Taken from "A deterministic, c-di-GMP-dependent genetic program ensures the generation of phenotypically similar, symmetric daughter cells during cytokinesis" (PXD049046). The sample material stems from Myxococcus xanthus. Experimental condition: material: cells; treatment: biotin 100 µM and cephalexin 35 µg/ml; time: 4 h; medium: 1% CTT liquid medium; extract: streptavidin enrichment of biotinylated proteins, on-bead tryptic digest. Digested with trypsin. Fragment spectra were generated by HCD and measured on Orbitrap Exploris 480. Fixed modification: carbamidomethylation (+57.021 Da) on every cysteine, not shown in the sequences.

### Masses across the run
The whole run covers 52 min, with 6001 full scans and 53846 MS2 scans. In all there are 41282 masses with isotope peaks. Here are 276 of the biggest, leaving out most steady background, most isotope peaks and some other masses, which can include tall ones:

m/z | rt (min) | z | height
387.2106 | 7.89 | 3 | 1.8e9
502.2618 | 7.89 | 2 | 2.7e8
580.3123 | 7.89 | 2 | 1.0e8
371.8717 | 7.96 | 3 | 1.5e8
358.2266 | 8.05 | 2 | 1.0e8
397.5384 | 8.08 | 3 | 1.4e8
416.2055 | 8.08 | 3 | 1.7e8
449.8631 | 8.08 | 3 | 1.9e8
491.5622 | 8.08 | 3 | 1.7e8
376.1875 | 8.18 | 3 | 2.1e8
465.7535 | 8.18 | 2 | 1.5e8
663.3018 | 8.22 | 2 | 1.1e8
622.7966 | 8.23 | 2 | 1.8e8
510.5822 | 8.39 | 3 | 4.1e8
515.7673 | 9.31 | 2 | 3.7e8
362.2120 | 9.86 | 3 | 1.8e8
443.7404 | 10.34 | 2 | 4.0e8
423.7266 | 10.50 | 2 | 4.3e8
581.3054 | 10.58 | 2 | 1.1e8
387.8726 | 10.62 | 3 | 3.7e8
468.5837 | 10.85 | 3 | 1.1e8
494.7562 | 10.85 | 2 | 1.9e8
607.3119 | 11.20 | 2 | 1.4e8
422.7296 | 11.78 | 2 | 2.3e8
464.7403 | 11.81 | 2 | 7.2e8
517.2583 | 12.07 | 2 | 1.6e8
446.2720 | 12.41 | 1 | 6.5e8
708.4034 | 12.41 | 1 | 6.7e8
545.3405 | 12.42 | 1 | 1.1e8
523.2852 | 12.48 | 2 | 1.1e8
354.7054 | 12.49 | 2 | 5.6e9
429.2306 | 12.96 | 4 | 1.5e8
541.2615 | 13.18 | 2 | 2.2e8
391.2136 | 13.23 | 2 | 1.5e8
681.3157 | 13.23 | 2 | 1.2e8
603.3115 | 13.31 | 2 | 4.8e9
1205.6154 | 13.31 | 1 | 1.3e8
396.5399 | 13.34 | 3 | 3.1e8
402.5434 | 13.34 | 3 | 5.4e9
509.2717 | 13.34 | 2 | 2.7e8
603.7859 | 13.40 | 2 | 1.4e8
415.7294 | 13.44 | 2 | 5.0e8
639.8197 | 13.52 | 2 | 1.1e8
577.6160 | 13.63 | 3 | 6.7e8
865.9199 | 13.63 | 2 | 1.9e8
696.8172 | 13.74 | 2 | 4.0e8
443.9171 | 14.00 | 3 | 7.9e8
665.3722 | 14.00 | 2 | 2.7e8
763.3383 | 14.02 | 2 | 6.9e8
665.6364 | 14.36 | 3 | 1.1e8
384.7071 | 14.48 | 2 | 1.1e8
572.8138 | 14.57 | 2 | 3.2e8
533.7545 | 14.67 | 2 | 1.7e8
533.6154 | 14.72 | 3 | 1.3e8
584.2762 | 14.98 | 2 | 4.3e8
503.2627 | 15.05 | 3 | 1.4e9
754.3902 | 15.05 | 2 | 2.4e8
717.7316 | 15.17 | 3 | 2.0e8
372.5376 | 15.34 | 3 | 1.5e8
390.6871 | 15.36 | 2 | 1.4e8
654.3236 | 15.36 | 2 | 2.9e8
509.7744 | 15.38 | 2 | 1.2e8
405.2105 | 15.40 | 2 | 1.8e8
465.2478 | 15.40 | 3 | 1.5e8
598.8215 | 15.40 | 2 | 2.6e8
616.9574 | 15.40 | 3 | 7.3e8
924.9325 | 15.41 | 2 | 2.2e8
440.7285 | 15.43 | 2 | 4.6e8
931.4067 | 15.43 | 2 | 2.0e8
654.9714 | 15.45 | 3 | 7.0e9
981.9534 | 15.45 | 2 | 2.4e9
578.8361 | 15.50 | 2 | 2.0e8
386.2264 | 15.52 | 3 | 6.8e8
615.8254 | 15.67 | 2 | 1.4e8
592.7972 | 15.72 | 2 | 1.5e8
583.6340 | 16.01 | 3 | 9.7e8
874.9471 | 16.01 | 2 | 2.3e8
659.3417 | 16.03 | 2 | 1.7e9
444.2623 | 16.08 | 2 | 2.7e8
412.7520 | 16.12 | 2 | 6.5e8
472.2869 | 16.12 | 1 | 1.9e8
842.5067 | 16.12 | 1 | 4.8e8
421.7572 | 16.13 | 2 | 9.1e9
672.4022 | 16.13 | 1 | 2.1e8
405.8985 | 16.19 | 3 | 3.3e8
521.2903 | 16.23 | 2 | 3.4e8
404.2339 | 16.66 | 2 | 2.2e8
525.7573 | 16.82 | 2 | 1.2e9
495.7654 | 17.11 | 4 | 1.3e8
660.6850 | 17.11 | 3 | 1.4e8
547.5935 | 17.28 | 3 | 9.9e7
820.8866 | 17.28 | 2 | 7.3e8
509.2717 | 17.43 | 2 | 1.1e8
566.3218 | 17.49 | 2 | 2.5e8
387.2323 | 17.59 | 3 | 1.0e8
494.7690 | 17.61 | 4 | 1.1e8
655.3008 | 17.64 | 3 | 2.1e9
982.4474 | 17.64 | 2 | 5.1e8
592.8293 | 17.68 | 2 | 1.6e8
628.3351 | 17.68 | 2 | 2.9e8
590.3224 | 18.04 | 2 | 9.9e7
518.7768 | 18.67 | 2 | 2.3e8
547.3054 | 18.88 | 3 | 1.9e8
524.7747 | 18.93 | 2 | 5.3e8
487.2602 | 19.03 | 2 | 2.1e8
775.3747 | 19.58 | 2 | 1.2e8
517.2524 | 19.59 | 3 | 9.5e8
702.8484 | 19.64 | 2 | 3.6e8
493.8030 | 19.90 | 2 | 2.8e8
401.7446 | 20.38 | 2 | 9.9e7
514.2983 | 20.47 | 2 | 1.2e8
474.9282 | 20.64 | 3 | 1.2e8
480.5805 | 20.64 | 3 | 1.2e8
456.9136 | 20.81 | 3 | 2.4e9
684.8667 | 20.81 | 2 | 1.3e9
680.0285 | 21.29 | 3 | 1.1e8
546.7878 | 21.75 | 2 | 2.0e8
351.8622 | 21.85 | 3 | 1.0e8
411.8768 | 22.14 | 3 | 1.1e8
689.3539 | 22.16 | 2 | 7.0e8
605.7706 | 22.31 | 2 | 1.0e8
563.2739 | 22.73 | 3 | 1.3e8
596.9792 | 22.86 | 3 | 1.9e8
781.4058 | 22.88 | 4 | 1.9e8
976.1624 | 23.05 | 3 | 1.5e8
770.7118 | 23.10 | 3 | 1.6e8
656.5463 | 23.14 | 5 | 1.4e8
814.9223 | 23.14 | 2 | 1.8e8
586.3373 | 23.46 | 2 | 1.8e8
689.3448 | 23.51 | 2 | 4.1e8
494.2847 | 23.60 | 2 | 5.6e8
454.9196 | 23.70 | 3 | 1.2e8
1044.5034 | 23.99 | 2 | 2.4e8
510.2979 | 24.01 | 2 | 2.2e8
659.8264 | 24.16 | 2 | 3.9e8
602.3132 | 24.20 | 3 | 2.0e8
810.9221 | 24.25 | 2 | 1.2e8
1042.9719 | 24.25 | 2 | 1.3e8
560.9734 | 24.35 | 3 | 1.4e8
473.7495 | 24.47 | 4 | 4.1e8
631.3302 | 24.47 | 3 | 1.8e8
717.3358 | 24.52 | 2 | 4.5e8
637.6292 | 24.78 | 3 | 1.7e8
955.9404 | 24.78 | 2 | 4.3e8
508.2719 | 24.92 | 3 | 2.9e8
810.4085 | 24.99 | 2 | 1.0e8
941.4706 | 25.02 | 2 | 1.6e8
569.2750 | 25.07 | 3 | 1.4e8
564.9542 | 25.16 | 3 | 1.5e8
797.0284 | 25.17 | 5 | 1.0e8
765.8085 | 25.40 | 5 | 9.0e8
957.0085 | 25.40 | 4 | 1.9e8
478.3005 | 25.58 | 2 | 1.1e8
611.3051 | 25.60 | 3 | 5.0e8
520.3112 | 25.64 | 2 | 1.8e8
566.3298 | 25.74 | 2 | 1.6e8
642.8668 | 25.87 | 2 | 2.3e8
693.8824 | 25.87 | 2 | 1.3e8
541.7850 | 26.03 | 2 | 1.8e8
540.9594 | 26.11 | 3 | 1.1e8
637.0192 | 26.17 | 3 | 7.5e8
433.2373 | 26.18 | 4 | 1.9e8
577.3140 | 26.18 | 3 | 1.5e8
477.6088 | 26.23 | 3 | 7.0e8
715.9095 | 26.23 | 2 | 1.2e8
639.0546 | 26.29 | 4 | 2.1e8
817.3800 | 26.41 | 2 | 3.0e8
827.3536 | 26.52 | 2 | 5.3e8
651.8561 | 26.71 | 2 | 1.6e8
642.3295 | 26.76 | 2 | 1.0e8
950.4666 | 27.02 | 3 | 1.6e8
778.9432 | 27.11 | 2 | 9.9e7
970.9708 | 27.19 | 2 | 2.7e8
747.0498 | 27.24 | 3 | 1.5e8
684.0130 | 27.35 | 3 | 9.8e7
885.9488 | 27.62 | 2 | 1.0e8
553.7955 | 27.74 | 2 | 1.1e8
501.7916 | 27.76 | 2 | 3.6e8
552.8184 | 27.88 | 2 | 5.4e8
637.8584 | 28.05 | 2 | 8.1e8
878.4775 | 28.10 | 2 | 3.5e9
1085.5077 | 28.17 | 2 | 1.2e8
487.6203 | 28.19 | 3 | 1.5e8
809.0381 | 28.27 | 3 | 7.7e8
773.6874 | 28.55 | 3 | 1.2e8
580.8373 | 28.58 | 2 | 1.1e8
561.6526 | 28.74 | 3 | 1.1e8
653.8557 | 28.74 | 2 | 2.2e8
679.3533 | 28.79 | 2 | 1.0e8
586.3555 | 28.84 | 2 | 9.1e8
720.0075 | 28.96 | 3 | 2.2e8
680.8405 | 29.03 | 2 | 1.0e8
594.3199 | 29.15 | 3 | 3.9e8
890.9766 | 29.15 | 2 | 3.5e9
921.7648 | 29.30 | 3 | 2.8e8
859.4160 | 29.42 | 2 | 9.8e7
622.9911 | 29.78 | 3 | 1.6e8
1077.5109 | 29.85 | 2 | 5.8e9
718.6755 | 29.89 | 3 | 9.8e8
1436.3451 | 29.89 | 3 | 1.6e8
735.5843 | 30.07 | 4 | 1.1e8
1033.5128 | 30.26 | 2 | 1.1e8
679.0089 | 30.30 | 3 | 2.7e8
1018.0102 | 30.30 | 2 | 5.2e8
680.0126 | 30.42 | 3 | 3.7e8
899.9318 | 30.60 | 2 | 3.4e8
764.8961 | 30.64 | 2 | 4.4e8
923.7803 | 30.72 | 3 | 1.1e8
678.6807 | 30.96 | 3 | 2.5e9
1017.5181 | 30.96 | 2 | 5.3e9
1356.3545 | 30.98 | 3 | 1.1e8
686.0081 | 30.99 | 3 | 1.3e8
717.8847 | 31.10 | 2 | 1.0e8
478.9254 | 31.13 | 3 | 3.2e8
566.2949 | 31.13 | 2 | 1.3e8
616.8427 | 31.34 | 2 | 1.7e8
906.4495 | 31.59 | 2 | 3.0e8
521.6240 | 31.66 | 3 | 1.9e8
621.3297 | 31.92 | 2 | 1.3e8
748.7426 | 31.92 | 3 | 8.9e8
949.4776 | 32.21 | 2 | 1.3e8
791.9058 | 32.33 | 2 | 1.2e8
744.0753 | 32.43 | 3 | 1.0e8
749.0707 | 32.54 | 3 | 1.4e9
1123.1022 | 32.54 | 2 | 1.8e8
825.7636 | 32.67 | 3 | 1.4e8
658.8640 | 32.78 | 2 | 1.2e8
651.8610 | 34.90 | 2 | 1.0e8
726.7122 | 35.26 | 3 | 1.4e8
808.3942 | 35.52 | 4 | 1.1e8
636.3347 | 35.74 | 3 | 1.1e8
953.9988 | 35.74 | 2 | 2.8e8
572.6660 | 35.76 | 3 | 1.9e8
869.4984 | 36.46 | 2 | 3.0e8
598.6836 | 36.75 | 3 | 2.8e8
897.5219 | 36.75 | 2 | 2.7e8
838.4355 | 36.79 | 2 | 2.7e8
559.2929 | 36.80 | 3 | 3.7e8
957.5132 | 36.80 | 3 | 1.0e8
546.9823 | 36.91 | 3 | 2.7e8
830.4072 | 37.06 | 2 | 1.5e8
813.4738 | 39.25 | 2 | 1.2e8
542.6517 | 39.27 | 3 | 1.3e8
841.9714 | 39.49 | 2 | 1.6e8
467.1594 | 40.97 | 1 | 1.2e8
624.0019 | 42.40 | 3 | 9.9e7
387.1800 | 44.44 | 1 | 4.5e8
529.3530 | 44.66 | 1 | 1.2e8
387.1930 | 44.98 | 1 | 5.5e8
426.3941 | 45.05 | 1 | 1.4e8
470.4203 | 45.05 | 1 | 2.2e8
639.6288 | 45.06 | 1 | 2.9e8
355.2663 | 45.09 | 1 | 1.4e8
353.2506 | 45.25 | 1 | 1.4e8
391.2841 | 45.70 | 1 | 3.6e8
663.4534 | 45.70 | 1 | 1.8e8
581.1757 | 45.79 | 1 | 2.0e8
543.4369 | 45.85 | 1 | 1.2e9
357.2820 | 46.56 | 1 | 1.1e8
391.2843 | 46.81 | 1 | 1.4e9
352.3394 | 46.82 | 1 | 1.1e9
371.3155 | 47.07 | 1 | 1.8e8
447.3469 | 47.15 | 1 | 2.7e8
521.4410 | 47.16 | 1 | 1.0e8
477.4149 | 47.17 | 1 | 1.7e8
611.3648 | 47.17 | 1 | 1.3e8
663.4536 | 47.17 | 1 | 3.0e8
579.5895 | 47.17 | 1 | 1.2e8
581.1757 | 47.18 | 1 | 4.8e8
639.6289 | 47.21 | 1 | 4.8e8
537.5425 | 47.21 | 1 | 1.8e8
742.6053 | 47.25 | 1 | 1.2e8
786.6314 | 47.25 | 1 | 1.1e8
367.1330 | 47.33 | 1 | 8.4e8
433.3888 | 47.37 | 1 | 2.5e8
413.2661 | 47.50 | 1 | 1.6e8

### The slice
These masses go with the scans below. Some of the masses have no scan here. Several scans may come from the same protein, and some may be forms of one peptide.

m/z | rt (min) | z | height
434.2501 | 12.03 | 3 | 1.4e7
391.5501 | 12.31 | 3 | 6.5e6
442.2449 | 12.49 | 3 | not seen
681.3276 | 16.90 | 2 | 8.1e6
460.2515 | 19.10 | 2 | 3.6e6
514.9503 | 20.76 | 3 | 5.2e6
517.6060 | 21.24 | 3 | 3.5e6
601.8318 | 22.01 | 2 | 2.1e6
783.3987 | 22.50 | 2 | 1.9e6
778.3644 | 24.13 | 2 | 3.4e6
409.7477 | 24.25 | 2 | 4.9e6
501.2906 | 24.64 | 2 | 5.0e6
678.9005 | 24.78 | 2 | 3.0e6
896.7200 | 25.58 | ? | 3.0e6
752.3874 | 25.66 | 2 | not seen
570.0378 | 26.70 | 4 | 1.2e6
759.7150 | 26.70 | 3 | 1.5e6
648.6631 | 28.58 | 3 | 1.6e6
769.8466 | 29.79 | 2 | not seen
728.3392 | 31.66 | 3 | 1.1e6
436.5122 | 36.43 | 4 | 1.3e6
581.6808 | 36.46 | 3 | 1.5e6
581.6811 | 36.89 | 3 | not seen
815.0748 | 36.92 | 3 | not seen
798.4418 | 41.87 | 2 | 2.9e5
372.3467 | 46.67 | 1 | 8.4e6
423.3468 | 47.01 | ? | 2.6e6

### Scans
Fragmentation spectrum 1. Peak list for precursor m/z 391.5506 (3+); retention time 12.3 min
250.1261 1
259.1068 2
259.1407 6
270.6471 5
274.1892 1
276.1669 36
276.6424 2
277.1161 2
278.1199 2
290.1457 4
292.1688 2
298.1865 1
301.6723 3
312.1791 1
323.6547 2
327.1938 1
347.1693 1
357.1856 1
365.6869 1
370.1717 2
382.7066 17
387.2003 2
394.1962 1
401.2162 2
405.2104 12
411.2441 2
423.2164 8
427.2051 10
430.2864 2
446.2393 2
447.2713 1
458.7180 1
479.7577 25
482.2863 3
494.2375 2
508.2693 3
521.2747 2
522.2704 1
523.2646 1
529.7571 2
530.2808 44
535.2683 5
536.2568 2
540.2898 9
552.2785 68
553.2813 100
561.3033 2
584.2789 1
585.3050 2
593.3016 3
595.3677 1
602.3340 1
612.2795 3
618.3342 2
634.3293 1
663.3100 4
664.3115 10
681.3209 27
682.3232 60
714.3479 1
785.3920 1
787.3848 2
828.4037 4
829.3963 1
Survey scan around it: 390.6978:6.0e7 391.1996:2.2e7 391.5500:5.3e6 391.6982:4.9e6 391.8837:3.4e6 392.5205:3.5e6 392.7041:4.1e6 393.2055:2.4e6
Matched peaks: y2 274.1892; y3 430.2864; y5 602.3340; y5²⁺ 301.6723; y7²⁺ 423.2164; y8²⁺ 479.7577; y9²⁺ 530.2808; y5-NH3 585.3050; y6-NH3 714.3479; y6-H2O²⁺ 357.1856; y7-NH3 828.4037; y9-H2O²⁺ 521.2747
Sequence: ITINEGDRVR [secure, 99%]
Protein: Small ribosomal subunit protein uS17 (rpsQ, Q1D766)

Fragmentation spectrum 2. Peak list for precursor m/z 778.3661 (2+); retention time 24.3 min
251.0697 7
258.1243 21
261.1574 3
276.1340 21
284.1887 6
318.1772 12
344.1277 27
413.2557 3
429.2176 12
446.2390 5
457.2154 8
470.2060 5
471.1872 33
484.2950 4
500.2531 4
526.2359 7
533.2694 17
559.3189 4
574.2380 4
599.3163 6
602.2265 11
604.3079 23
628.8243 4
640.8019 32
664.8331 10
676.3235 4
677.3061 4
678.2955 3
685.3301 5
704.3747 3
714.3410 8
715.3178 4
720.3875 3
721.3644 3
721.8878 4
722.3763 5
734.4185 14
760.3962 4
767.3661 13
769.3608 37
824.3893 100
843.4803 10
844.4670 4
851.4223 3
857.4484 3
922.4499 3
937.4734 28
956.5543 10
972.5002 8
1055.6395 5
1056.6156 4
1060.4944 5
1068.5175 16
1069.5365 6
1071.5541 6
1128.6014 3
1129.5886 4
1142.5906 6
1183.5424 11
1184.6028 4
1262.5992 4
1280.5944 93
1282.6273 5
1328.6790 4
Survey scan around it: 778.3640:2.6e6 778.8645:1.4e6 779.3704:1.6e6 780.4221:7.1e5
Matched peaks: y3 261.1574; y4 318.1772; y5 446.2390; y6 533.2694; y7 604.3079; y8 767.3661; y9 824.3893; y10 937.4734; y11 1068.5175; y12 1183.5424; y13 1280.5944; y13²⁺ 640.8019; y14²⁺ 714.3410; b2 276.1340; y13-H2O 1262.5992; b2-H2O 258.1243; b4-H2O 470.2060; b4-NH3 471.1872; b5-NH3 602.2265; b6-NH3 715.3178; p-H2O²⁺ 769.3608; internal PDM 344.1277; internal PDMI 457.2154
Sequence: QFPDMIGYASQGGGK [secure, 99%]
Protein: Uncharacterized protein (MXAN_0810, Q1DE50)

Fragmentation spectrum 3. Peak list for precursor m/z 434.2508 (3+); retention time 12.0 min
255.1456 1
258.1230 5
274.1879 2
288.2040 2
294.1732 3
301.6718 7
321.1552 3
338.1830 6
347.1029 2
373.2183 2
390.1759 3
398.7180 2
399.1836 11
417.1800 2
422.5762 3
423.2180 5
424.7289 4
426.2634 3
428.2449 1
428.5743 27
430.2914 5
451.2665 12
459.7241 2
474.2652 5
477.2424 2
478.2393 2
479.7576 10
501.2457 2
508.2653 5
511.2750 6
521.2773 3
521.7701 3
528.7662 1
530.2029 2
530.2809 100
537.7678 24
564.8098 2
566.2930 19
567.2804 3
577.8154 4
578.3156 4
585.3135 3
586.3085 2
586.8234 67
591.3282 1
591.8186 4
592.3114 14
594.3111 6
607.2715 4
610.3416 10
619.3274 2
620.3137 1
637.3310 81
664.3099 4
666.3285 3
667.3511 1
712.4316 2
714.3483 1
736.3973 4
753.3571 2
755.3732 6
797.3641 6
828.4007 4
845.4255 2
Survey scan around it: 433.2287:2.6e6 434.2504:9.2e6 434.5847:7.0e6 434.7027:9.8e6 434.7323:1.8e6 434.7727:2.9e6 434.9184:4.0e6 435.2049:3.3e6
Compared with scan 1, this peptide measures about 128.10 Da heavier. Recurring here: scan 1's y2, y3, y5²⁺, y7²⁺, y8²⁺ and y9²⁺.
Matched peaks: y2 274.1879; y3 430.2914; y5²⁺ 301.6718; y7 845.4255; y7²⁺ 423.2180; y8²⁺ 479.7576; y9²⁺ 530.2809; y10²⁺ 586.8234; y5-NH3 585.3135; y6-NH3 714.3483; y7-NH3 828.4007; y9-H2O²⁺ 521.2773; y9-NH3²⁺ 521.7701; y10-H2O²⁺ 577.8154; y10-NH3²⁺ 578.3156; p-H2O³⁺ 428.2449; p-NH3³⁺ 428.5743
Sequence: KITINEGDRVR [secure, 99%]
Protein: Small ribosomal subunit protein uS17 (rpsQ, Q1D766)
Apparently also in the isolation window: ACADIYR (2+, m/z 434.70): y2 338.1830; y3 451.2665; y4 566.2930; y5 637.3310; y6 797.3641

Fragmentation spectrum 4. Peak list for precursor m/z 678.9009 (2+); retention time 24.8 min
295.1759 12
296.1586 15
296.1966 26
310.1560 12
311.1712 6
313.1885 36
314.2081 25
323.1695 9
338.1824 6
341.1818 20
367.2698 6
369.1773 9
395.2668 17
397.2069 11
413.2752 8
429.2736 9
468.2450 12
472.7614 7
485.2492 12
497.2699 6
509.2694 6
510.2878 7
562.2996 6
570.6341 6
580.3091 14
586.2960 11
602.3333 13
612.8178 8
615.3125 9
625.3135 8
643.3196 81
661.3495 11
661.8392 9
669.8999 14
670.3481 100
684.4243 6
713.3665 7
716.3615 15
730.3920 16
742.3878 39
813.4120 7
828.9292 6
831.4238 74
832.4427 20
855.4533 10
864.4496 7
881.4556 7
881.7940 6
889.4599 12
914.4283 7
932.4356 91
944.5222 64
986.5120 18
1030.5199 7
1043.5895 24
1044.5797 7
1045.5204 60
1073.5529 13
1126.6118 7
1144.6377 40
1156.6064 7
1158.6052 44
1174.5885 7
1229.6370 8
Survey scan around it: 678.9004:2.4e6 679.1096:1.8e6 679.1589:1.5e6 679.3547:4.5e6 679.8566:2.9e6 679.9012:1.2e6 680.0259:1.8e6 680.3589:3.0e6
Matched peaks: y3 602.3333; y4 730.3920; y6 944.5222; y6²⁺ 472.7614; y7 1043.5895; y8 1144.6377; b3 314.2081; b4 413.2752; y4-NH3 713.3665; b3-H2O 296.1966; b4-H2O 395.2668; p-H2O²⁺ 669.8999
Sequence: VLTVLTQK(bio)TK [probable, 85%]
Protein: Large ribosomal subunit protein uL29 (rpmC, Q1D767)

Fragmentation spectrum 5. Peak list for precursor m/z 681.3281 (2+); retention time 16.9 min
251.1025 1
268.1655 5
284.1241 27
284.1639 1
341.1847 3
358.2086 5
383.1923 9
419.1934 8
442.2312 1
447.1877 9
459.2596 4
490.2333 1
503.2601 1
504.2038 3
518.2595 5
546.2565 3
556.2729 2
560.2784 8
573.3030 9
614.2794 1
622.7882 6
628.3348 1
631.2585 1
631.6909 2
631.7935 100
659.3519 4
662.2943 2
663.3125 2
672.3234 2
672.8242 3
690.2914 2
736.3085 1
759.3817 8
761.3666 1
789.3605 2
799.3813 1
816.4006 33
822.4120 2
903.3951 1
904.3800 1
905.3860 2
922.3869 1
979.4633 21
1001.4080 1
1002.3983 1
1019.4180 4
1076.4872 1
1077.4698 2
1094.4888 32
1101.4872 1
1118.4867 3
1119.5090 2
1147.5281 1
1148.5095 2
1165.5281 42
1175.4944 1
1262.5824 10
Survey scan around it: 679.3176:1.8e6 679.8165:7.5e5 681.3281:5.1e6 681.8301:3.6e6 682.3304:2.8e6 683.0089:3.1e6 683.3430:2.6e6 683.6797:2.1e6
Matched peaks: y3 358.2086; y4 459.2596; y5 573.3030; y6 759.3817; y7 816.4006; y8 979.4633; y8²⁺ 490.2333; y9 1094.4888; y10 1165.5281; y11 1262.5824; y11²⁺ 631.7935; b3 268.1655; b4 383.1923; b5 546.2565; b7 789.3605; b8 903.3951; b10 1118.4867; y3-NH3 341.1847; y4-NH3 442.2312; y5-NH3 556.2729; y7-NH3 799.3813; y9-H2O 1076.4872; y9-NH3 1077.4698; y10-H2O 1147.5281; y10-NH3 1148.5095; y11-H2O²⁺ 622.7882; a5 518.2595; a7 761.3666; p-H2O²⁺ 672.3234; internal PAD 284.1241; internal PADY 447.1877; internal PADYGW 690.2914; p-H2O²⁺+i 672.8242
Sequence: VPADYGWNTNPK [secure, 99%]
Protein: Uncharacterized protein (MXAN_0810, Q1DE50)

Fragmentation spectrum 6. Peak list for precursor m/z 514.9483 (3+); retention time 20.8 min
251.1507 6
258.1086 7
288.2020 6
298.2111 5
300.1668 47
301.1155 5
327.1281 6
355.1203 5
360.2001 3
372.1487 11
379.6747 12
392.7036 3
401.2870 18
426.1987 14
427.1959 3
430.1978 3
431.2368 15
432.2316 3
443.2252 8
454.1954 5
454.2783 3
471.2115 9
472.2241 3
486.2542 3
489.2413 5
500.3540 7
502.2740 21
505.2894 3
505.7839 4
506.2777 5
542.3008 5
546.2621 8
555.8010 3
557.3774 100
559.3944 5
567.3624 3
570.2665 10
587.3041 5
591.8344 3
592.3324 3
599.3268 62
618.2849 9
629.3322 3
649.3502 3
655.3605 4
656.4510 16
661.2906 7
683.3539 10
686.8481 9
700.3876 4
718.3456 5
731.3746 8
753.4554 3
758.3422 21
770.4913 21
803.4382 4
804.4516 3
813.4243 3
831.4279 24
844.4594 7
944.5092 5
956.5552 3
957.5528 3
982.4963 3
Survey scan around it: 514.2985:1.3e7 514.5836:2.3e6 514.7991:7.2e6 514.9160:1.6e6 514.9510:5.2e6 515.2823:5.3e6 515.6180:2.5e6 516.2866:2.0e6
Matched peaks: y3 360.2001; y4 431.2368; y5 502.2740; y6 599.3268; y6²⁺ 300.1668; b6 718.3456; b7 831.4279; b8 944.5092; b7-H2O 813.4243; a7 803.4382; internal KEDL 486.2542
Sequence: MLTKEDLIPAAANR [probable, 90%]
Protein: NADH-quinone oxidoreductase subunit H (nuoH, A0AAE6FYV0)
Apparently also in the isolation window: AGENVGVLLR (2+, m/z 514.30): b3 258.1086; y2 288.2020; y3 401.2870; y4 500.3540; y5 557.3774; y6 656.4510; y7 770.4913; y9 956.5552

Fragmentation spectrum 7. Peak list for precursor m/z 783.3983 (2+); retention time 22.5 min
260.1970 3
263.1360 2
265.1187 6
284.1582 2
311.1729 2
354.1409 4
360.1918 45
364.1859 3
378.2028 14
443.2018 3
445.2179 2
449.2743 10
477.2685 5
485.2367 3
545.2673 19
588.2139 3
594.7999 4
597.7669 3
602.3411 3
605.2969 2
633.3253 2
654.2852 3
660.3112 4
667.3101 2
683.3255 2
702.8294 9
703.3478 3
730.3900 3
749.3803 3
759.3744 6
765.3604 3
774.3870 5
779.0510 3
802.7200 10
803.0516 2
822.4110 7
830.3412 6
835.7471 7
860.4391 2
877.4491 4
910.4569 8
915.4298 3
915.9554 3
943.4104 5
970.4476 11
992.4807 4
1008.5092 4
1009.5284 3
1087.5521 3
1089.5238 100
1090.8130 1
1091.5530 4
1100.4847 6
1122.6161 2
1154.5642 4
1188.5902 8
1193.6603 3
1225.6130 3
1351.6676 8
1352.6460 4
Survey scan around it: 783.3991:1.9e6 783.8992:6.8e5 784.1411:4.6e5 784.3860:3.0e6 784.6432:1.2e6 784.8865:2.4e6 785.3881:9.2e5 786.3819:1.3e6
Matched peaks: y2 260.1970; y6 749.3803; y7 877.4491; y8 992.4807; y9 1089.5238; y9²⁺ 545.2673; y10 1188.5902; y10²⁺ 594.7999; y11 1351.6676; b3 378.2028; b4 477.2685; b3-H2O 360.1918; a4 449.2743; p-H2O²⁺ 774.3870; internal TY 265.1187; internal TYV 364.1859
Sequence: ITYVPDQSCIELK [secure, 99%]
Protein: NADPH-dependent 7-cyano-7-deazaguanine reductase (queF, Q1CYT2)
Apparently also in the isolation window: NVEAALPHMPTMEK (2+, m/z 784.38): b5 485.2367; y5 605.2969; y8 970.4476; y10 1154.5642; y11 1225.6130

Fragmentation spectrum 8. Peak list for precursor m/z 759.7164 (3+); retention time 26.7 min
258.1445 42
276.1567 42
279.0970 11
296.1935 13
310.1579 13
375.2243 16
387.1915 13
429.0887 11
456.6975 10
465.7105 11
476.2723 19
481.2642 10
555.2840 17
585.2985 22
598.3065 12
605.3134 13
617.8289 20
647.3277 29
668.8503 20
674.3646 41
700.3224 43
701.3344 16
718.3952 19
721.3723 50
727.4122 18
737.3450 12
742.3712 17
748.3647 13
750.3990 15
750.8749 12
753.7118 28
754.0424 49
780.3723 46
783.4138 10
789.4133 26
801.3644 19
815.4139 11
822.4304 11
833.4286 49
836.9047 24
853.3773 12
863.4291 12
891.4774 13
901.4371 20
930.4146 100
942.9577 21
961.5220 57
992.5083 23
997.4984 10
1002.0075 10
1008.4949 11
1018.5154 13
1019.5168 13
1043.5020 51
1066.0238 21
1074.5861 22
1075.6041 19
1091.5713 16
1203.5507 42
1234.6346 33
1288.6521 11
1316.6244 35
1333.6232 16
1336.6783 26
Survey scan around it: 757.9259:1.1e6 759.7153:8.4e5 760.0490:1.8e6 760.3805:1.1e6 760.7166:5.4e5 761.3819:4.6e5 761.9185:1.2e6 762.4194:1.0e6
Matched peaks: y2 276.1567; y3 375.2243; y4 476.2723; y5 605.3134; y6 718.3952; y7 833.4286; y8 961.5220; y8²⁺ 481.2642; y9 1074.5861; y10 1234.6346; y10²⁺ 617.8289; y11²⁺ 674.3646; y13²⁺ 789.4133; y18³⁺ 721.3723; b5 585.2985; b6 700.3224; b7 801.3644; b8 930.4146; b8²⁺ 465.7105; b9 1043.5020; b10 1203.5507; b11 1316.6244; b13²⁺ 780.3723; b14²⁺ 836.9047; b15²⁺ 901.4371; b18²⁺ 1066.0238; y2-H2O 258.1445; y7-H2O 815.4139; b8-H2O²⁺ 456.6975; b16-H2O²⁺ 942.9577; p-H2O³⁺ 753.7118; p-NH3³⁺ 754.0424
Sequence: DRDVVDTELCLKDLETVEK [secure, 99%]
Protein: Ribosome-binding ATPase YchF (ychF, A0A7Y4IQV7)

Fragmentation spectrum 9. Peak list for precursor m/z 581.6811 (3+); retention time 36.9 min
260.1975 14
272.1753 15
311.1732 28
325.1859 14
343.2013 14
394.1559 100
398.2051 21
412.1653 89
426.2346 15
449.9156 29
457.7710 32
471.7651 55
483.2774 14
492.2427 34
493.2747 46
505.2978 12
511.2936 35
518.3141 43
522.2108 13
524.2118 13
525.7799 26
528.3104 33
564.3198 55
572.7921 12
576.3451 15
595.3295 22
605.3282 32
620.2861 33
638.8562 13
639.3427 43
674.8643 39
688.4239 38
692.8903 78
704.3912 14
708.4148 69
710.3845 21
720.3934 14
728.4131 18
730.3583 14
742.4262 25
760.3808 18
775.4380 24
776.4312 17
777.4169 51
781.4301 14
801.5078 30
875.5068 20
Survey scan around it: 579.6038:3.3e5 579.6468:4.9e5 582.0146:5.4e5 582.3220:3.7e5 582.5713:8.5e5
Matched peaks: y2 260.1975; y6 688.4239; y7 801.5078; y9²⁺ 518.3141; b6 595.3295; b7 708.4148; b9²⁺ 471.7651; b10²⁺ 528.3104; b13²⁺ 692.8903; b14²⁺ 742.4262; b11-NH3²⁺ 576.3451; internal PLGG 325.1859
Sequence: NRPLGGLPHILTDVLK [probable, 90%]
Protein: NADH-quinone oxidoreductase subunit H (nuoH, A0AAE6FYV0)

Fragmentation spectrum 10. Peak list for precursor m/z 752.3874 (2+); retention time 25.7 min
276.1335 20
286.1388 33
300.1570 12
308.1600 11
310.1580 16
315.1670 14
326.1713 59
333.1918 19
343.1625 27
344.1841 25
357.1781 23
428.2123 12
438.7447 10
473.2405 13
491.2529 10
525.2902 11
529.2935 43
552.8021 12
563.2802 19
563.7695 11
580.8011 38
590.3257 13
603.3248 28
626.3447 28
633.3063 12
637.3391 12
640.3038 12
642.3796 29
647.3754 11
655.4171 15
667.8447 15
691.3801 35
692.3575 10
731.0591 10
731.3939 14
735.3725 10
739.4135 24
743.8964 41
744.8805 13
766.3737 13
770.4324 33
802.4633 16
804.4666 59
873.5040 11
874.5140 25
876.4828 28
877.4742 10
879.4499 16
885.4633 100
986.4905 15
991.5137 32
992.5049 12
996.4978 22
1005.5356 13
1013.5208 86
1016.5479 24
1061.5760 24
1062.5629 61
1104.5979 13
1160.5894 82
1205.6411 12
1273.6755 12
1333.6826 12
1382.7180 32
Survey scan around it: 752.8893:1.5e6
Matched peaks: y2 529.2935; y3 642.3796; y4 770.4324; y5 885.4633; y6 1013.5208; y7 1160.5894; y7²⁺ 580.8011; y8 1273.6755; y8²⁺ 637.3391; b3 344.1841; b4 491.2529; y6-NH3 996.4978; b3-H2O 326.1713; b4-H2O 473.2405; internal DQL 357.1781
Sequence: ETLFQDQLK(bio)R [probable, 90%]
Protein: Large ribosomal subunit protein uL29 (rpmC, Q1D767)

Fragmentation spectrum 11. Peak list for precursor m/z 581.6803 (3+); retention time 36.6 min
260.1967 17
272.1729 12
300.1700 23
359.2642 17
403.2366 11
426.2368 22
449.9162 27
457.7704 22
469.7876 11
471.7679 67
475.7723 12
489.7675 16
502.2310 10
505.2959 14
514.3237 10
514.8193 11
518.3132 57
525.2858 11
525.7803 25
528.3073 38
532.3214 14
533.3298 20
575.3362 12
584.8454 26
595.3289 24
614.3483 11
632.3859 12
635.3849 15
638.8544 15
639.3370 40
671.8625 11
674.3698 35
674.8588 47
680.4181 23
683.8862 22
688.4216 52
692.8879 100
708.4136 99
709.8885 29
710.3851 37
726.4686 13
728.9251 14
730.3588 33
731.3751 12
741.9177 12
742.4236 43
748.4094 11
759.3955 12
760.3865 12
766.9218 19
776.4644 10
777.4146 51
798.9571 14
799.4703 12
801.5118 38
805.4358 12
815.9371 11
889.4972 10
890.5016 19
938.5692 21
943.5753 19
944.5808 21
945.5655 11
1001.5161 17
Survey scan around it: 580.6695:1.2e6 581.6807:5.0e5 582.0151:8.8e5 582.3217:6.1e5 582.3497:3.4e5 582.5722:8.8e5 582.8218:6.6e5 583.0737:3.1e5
The same precursor as scan 9 and at about the same time. Shared peaks include that scan's b9²⁺, b10²⁺, b13²⁺, b14²⁺, y2, y6, y7 and y9²⁺.
Matched peaks: y2 260.1967; y3 359.2642; y5 575.3362; y6 688.4216; y7 801.5118; y8 938.5692; y8²⁺ 469.7876; y9²⁺ 518.3132; b6 595.3289; b7 708.4136; b8²⁺ 403.2366; b9²⁺ 471.7679; b10²⁺ 528.3073; b11²⁺ 584.8454; b13²⁺ 692.8879; b14²⁺ 742.4236; b15²⁺ 798.9571; b13-H2O²⁺ 683.8862; a7 680.4181
Sequence: NRPLGGLPHILTDVLK [secure, 99%]
Protein: NADH-quinone oxidoreductase subunit H (nuoH, A0AAE6FYV0)

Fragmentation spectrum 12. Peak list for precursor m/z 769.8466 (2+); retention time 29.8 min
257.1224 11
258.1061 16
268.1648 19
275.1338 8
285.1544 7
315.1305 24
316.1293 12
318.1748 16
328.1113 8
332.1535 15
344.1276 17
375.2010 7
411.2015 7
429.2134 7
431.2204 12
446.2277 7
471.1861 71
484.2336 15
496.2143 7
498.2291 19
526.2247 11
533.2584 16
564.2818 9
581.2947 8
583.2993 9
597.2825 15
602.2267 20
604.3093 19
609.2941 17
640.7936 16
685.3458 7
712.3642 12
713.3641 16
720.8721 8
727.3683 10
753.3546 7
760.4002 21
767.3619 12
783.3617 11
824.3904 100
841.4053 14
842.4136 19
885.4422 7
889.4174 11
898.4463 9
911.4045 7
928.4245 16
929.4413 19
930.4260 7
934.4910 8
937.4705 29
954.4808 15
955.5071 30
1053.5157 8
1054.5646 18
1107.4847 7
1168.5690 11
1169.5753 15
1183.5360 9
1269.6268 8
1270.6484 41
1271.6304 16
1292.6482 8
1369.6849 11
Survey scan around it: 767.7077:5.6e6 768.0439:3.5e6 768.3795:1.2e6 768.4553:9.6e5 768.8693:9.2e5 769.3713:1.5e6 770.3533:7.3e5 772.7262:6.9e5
Relative to scan 2, the neutral mass is about 17.04 Da lighter. Shared peaks include scan 2's y5, y6, y7, y8, y9, y10, y12 and y13²⁺.
Matched peaks: y4 318.1748; y5 446.2277; y6 533.2584; y7 604.3093; y8 767.3619; y9 824.3904; y10 937.4705; y12 1183.5360; y13²⁺ 640.7936; b4 471.1861; b5 602.2267; y5-NH3 429.2134; internal PDM 344.1276
Sequence: (pyro)-QFPDMIGYASQGGGK [probable, 90%]
Protein: Uncharacterized protein (MXAN_0810, Q1DE50)

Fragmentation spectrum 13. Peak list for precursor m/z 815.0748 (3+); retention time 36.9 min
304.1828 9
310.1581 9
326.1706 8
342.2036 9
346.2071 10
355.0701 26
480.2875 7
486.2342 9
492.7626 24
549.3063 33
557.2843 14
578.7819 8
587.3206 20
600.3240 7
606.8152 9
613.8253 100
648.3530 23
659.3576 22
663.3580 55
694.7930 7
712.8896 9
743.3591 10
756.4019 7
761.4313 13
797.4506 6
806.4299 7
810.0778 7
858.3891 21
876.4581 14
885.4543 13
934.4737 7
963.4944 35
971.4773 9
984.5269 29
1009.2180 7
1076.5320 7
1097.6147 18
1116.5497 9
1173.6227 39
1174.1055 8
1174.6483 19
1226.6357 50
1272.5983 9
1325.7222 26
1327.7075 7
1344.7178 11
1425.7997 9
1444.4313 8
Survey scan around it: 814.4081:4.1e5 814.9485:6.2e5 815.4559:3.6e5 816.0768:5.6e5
Matched peaks: -
Sequence: no reliable match

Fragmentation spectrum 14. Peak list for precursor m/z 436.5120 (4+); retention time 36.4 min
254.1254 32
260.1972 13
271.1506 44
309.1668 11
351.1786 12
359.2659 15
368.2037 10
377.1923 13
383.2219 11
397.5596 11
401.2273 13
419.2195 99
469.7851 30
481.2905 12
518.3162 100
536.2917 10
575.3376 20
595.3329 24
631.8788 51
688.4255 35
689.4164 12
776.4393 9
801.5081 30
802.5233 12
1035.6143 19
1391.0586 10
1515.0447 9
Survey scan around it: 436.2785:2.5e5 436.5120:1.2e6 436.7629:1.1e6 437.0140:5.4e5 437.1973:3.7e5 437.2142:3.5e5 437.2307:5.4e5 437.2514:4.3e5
The same neutral mass as scan 11, in a different charge state and at about the same time. Shared peaks include that scan's b6, y2, y3, y5, y6, y7, y8²⁺ and y9²⁺.
Matched peaks: y2 260.1972; y3 359.2659; y5 575.3376; y6 688.4255; y7 801.5081; y8²⁺ 469.7851; y9 1035.6143; y9²⁺ 518.3162; y12²⁺ 631.8788; b2 271.1506; b3 368.2037; b4 481.2905; b6 595.3329; b2-NH3 254.1254; b3-NH3 351.1786
Sequence: NRPLGGLPHILTDVLK [secure, 99%]
Protein: NADH-quinone oxidoreductase subunit H (nuoH, A0AAE6FYV0)

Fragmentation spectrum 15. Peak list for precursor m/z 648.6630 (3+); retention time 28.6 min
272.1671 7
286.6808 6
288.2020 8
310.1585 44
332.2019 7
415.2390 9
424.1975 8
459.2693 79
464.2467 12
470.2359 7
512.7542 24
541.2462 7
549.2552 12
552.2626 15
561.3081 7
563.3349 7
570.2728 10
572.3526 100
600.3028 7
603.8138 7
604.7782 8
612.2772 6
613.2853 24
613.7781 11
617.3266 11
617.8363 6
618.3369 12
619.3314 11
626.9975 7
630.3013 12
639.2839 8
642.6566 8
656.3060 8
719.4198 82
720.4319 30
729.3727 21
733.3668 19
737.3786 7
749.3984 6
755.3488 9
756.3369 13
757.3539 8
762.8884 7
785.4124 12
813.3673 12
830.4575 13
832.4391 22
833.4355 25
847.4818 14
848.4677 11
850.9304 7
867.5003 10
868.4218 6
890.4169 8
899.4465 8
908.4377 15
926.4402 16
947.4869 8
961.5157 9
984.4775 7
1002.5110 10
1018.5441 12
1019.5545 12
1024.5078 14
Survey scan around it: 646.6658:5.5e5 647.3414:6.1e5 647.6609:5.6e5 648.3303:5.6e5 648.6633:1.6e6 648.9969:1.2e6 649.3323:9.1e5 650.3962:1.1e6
Matched peaks: y2 288.2020; y4 459.2693; y5 572.3526; y5²⁺ 286.6808; y6 719.4198; y7 847.4818; y8 961.5157; y9 1018.5441; b4 570.2728; b6 756.3369; b7 813.3673; b8 926.4402; b10²⁺ 549.2552; b11²⁺ 613.2853; y7-NH3 830.4575; y15-H2O²⁺ 899.4465; b4-H2O 552.2626; b8-H2O 908.4377; b11-NH3²⁺ 604.7782; p-H2O³⁺ 642.6566; internal K(bio)GE 541.2462; y9+i 1019.5545
Sequence: GASK(bio)GEGLGNQFLGNIR [probable, 85%]
Protein: Ribosome-binding ATPase YchF (ychF, A0A7Y4IQV7)

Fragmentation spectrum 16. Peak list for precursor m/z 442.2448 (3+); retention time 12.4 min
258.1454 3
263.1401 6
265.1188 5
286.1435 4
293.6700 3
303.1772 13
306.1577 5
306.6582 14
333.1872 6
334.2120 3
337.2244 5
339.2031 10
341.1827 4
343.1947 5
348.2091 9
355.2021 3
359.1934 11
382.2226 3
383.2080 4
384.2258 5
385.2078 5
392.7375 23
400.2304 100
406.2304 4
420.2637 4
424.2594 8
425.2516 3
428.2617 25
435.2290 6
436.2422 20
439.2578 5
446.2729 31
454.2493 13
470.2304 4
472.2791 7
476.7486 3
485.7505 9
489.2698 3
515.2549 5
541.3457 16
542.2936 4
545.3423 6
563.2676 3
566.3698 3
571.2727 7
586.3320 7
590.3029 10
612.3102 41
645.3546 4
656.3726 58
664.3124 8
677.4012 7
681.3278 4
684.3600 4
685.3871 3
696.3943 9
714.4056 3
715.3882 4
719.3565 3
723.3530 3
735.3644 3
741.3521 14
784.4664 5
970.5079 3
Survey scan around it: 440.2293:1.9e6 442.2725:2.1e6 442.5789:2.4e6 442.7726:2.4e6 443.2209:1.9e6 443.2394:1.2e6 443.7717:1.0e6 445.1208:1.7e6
Matched peaks: y3 303.1772; y4 400.2304; y5 515.2549; y6 612.3102; y6²⁺ 306.6582; y7 741.3521; y8²⁺ 435.2290; y9²⁺ 485.7505; y10²⁺ 542.2936; y4-H2O 382.2226; y4-NH3 383.2080; y9-H2O²⁺ 476.7486; b3-H2O 337.2244; b4-NH3 439.2578; b5-H2O 566.3698; b6-NH3 696.3943; b6-H2O²⁺ 348.2091; b8-H2O²⁺ 454.2493; p-H2O³⁺ 436.2422; internal KE 258.1454; internal TKE-H2O 341.1827; internal TKE 359.1934; internal ITKE 472.2791
Sequence: QLITKEPDPAGR [secure, 99%]
Protein: Uncharacterized protein (MXAN_0810, Q1DE50)
Apparently also in the isolation window: VKDLPGVR (2+, m/z 442.27): b3 343.1947; y4 428.2617; y5 541.3457; y6 656.3726; y7 784.4664

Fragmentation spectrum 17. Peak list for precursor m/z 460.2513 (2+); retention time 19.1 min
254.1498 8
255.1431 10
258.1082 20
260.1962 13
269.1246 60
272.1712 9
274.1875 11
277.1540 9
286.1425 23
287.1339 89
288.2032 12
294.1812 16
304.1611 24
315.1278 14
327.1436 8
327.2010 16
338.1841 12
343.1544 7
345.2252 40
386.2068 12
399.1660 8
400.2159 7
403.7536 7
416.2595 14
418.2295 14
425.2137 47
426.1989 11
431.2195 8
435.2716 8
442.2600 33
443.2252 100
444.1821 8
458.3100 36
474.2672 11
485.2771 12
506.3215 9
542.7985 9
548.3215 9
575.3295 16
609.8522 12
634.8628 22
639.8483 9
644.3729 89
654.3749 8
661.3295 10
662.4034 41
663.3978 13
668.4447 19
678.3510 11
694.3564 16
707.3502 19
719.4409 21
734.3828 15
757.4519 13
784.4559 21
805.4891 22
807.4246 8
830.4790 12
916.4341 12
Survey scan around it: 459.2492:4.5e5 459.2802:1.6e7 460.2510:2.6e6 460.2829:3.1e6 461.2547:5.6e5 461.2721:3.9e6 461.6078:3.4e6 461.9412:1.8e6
Matched peaks: y2 274.1875; y3 345.2252; y4 458.3100; y6 662.4034; b2 258.1082; b3 315.1278; b4-H2O 444.1821; a3 287.1339
Sequence: EQGFLAVR [secure, 98%]
Protein: Metallophosphatase (HNV28_27290, A0A7Y4MTX0)

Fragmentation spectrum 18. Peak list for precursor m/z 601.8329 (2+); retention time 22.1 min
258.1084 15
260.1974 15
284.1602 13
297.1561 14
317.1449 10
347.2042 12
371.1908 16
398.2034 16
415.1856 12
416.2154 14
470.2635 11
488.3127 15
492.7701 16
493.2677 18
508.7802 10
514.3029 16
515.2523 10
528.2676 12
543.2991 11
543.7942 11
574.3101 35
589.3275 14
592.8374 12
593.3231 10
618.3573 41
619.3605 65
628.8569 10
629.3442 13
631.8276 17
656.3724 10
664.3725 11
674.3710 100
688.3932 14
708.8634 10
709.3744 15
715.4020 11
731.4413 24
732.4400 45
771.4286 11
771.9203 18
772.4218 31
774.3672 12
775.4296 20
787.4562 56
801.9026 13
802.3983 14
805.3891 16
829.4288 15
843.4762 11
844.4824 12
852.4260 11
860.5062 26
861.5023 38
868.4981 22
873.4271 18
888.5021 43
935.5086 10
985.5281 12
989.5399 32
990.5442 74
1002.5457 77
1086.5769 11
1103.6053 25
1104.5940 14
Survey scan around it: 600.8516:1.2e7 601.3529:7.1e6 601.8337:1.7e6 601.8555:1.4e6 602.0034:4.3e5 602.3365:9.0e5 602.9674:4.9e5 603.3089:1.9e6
Matched peaks: y2 260.1974; y4 488.3127; y6 674.3710; y7 787.4562; y8 888.5021; y9 1002.5457; y10 1103.6053; b4 416.2154; y6-H2O 656.3724; y9-NH3 985.5281; y9-H2O²⁺ 492.7701; y9-NH3²⁺ 493.2677; y10-NH3 1086.5769; y10-H2O²⁺ 543.2991; y10-NH3²⁺ 543.7942; b3-H2O 297.1561; b4-H2O 398.2034; p-H2O²⁺ 592.8374; p-NH3²⁺ 593.3231; internal TNT 317.1449; internal IADD 415.1856
Sequence: VTNTIADDIIK [secure, 99%]
Protein: NADPH-dependent 7-cyano-7-deazaguanine reductase (queF, Q1CYT2)

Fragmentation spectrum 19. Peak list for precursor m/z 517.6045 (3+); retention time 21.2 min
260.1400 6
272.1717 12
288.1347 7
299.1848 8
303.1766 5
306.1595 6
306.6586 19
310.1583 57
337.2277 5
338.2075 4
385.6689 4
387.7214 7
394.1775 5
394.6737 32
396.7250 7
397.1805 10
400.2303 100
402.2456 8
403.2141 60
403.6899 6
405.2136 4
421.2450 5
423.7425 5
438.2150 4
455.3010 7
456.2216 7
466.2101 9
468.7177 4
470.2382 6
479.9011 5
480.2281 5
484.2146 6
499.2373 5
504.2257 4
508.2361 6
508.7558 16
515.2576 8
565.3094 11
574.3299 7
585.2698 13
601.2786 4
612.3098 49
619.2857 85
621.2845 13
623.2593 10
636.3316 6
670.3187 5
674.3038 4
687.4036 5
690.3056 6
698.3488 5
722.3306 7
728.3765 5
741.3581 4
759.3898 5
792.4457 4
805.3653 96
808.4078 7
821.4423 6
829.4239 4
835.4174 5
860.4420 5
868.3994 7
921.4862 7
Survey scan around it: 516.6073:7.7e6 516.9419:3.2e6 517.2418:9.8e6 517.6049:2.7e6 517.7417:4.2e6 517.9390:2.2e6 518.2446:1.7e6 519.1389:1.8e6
Matched peaks: y3 303.1766; y4 400.2303; y5 515.2576; y6 612.3098; y6²⁺ 306.6586; y7 741.3581; b3-NH3 338.2075; b5-H2O 792.4457; b5-H2O²⁺ 396.7250; b6-H2O 921.4862; internal TK(bio)E 585.2698
Sequence: QLITK(bio)EPDPAGR [uncertain, 40%]
Protein: Uncharacterized protein (MXAN_0810, Q1DE50), if the peptide is right

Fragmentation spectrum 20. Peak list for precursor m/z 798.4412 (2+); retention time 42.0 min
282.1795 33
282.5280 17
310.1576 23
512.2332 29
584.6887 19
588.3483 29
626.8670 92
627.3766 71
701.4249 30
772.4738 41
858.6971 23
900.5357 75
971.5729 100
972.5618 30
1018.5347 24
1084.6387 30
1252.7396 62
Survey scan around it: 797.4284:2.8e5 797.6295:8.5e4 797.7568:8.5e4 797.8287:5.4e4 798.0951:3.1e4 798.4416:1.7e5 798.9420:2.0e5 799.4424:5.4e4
Matched peaks: y5 588.3483; y6 701.4249; y7 772.4738; y8 900.5357; y9 971.5729; y10 1084.6387; y12 1252.7396; y12²⁺ 626.8670; b5 512.2332; internal LPA 282.1795
Sequence: DDLPALAQALAQTLR [secure, 99%]
Protein: AAA family ATPase (BHS09_24590, A0AAE6G3B3)

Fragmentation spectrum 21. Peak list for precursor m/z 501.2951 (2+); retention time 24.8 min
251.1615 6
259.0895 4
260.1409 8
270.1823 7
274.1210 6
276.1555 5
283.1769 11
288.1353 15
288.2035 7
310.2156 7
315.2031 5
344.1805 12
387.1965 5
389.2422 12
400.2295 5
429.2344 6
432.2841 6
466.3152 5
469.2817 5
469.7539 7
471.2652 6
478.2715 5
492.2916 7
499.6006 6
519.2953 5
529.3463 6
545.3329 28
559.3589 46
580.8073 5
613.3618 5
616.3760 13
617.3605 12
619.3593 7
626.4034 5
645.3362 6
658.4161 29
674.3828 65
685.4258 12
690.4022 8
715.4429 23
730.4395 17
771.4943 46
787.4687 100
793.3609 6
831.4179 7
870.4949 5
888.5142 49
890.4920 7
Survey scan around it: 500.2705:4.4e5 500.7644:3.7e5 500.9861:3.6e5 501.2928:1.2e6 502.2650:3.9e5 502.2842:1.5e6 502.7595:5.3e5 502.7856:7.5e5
Matched peaks: y2 276.1555; y3 389.2422; y5 545.3329; y6 658.4161; y7 771.4943; b3 344.1805; b6 613.3618; p-H2O²⁺ 492.2916; internal LGV 270.1823
Sequence: TELLGVLEK [secure, 98%]
Protein: Uncharacterized protein (HNV28_31665, A0A7Y4MUN3)

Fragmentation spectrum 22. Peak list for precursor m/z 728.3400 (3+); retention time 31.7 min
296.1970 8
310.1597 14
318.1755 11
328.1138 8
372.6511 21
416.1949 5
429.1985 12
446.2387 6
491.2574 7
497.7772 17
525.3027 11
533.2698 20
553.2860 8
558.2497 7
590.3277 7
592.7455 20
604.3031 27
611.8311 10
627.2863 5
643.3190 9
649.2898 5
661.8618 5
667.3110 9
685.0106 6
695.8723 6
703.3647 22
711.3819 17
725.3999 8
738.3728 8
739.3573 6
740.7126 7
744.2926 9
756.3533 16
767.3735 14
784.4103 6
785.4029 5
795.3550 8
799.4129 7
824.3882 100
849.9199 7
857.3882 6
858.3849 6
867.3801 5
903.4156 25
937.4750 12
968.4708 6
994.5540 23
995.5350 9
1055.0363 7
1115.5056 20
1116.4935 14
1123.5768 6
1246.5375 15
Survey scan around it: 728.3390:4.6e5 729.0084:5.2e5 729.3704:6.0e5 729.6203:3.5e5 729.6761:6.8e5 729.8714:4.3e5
Compared with scan 2, this peptide measures about 627.28 Da heavier. The peaks in common include that scan's y4, y5, y6, y7, y8, y9 and y10. Moved by the same mass: scan 2's b2 to 903.4156 (b5 here).
Matched peaks: y4 318.1755; y5 446.2387; y6 533.2698; y7 604.3031; y8 767.3735; y9 824.3882; y10 937.4750; b4 756.3533; b5 903.4156; b7 1115.5056; b7²⁺ 558.2497; b8 1246.5375
Sequence: WSK(bio)QFPDMIGYASQGGGK [favoured, 70%]
Protein: Uncharacterized protein (MXAN_0810, Q1DE50), if the peptide is right

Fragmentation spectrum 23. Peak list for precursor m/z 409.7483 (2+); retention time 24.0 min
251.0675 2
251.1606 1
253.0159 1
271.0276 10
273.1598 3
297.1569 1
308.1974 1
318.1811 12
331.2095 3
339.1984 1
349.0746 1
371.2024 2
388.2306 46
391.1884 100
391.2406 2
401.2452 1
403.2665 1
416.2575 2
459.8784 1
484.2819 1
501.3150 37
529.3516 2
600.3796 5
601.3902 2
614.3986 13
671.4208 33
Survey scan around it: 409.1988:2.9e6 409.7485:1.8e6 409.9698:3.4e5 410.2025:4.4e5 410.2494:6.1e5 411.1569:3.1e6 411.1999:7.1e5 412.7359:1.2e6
Matched peaks: y3 331.2095; y4 388.2306; y5 501.3150; y5²⁺ 251.1606; y6 614.3986; y7 671.4208; b3 318.1811; y4-NH3 371.2024
Sequence: FGLLGGVR [secure, 99%]
Protein: NADH-quinone oxidoreductase subunit H (nuoH, A0AAE6FYV0)

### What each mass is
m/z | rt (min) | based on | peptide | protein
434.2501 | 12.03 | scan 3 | KITINEGDRVR | rpsQ
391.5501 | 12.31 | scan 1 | ITINEGDRVR | rpsQ
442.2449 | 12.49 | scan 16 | QLITKEPDPAGR | Uncharacterized protein (Q1DE50)
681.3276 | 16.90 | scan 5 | VPADYGWNTNPK | Uncharacterized protein (Q1DE50)
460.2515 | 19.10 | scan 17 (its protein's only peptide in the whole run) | EQGFLAVR | Metallophosphatase (A0A7Y4MTX0) (rests on one peptide)
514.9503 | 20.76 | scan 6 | MLTKEDLIPAAANR | nuoH
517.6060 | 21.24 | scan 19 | QLITK(bio)EPDPAGR (only a guess) | Uncharacterized protein (Q1DE50), if the peptide is right
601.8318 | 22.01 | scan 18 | VTNTIADDIIK | queF
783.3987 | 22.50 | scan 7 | ITYVPDQSCIELK | queF
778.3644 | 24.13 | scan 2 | QFPDMIGYASQGGGK | Uncharacterized protein (Q1DE50)
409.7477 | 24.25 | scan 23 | FGLLGGVR | nuoH
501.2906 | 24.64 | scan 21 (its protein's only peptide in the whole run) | TELLGVLEK | Uncharacterized protein (A0A7Y4MUN3) (rests on one peptide)
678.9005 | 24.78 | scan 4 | VLTVLTQK(bio)TK | rpmC
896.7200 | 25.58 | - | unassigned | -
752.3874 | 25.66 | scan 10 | ETLFQDQLK(bio)R | rpmC
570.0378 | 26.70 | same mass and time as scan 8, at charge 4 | DRDVVDTELCLKDLETVEK | ychF
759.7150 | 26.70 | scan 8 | DRDVVDTELCLKDLETVEK | ychF
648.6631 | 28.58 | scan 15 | GASK(bio)GEGLGNQFLGNIR | ychF
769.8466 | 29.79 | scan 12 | (pyro)-QFPDMIGYASQGGGK | Uncharacterized protein (Q1DE50)
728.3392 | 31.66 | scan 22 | WSK(bio)QFPDMIGYASQGGGK (uncertain) | Uncharacterized protein (Q1DE50), if the peptide is right
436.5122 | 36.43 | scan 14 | NRPLGGLPHILTDVLK | nuoH
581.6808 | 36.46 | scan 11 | NRPLGGLPHILTDVLK | nuoH
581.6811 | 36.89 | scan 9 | NRPLGGLPHILTDVLK | nuoH
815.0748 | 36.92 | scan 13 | unassigned | -
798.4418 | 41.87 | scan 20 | DDLPALAQALAQTLR | AAA family ATPase (A0AAE6G3B3)
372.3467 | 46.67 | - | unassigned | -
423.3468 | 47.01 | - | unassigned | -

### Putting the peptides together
- Scans 1 and 3: 2 peptides of Small ribosomal subunit protein uS17 (rpsQ, Q1D766). These scans cover residues 73-83 of its 108 residues.
- Scans 2, 5, 12 and 16: 3 peptides of Uncharacterized protein (MXAN_0810, Q1DE50). These scans cover residues 15-26 and 30-56 of its 97 residues. Scans 19 and 22 may belong here too.
- Scans 4 and 10: 2 peptides of Large ribosomal subunit protein uL29 (rpmC, Q1D767). These scans cover residues 28-37 and 58-67 of its 68 residues.
- Scans 6, 9, 11, 14 and 23: 3 peptides of NADH-quinone oxidoreductase subunit H (nuoH, A0AAE6FYV0). These scans cover residues 90-119 and 189-196 of its 482 residues.
- Scans 7 and 18: 2 peptides of NADPH-dependent 7-cyano-7-deazaguanine reductase (queF, Q1CYT2). These scans cover residues 59-71 and 90-100 of its 134 residues.
- Scans 8 and 15: 2 peptides of Ribosome-binding ATPase YchF (ychF, A0A7Y4IQV7). These scans cover residues 79-95 and 124-142 of its 369 residues.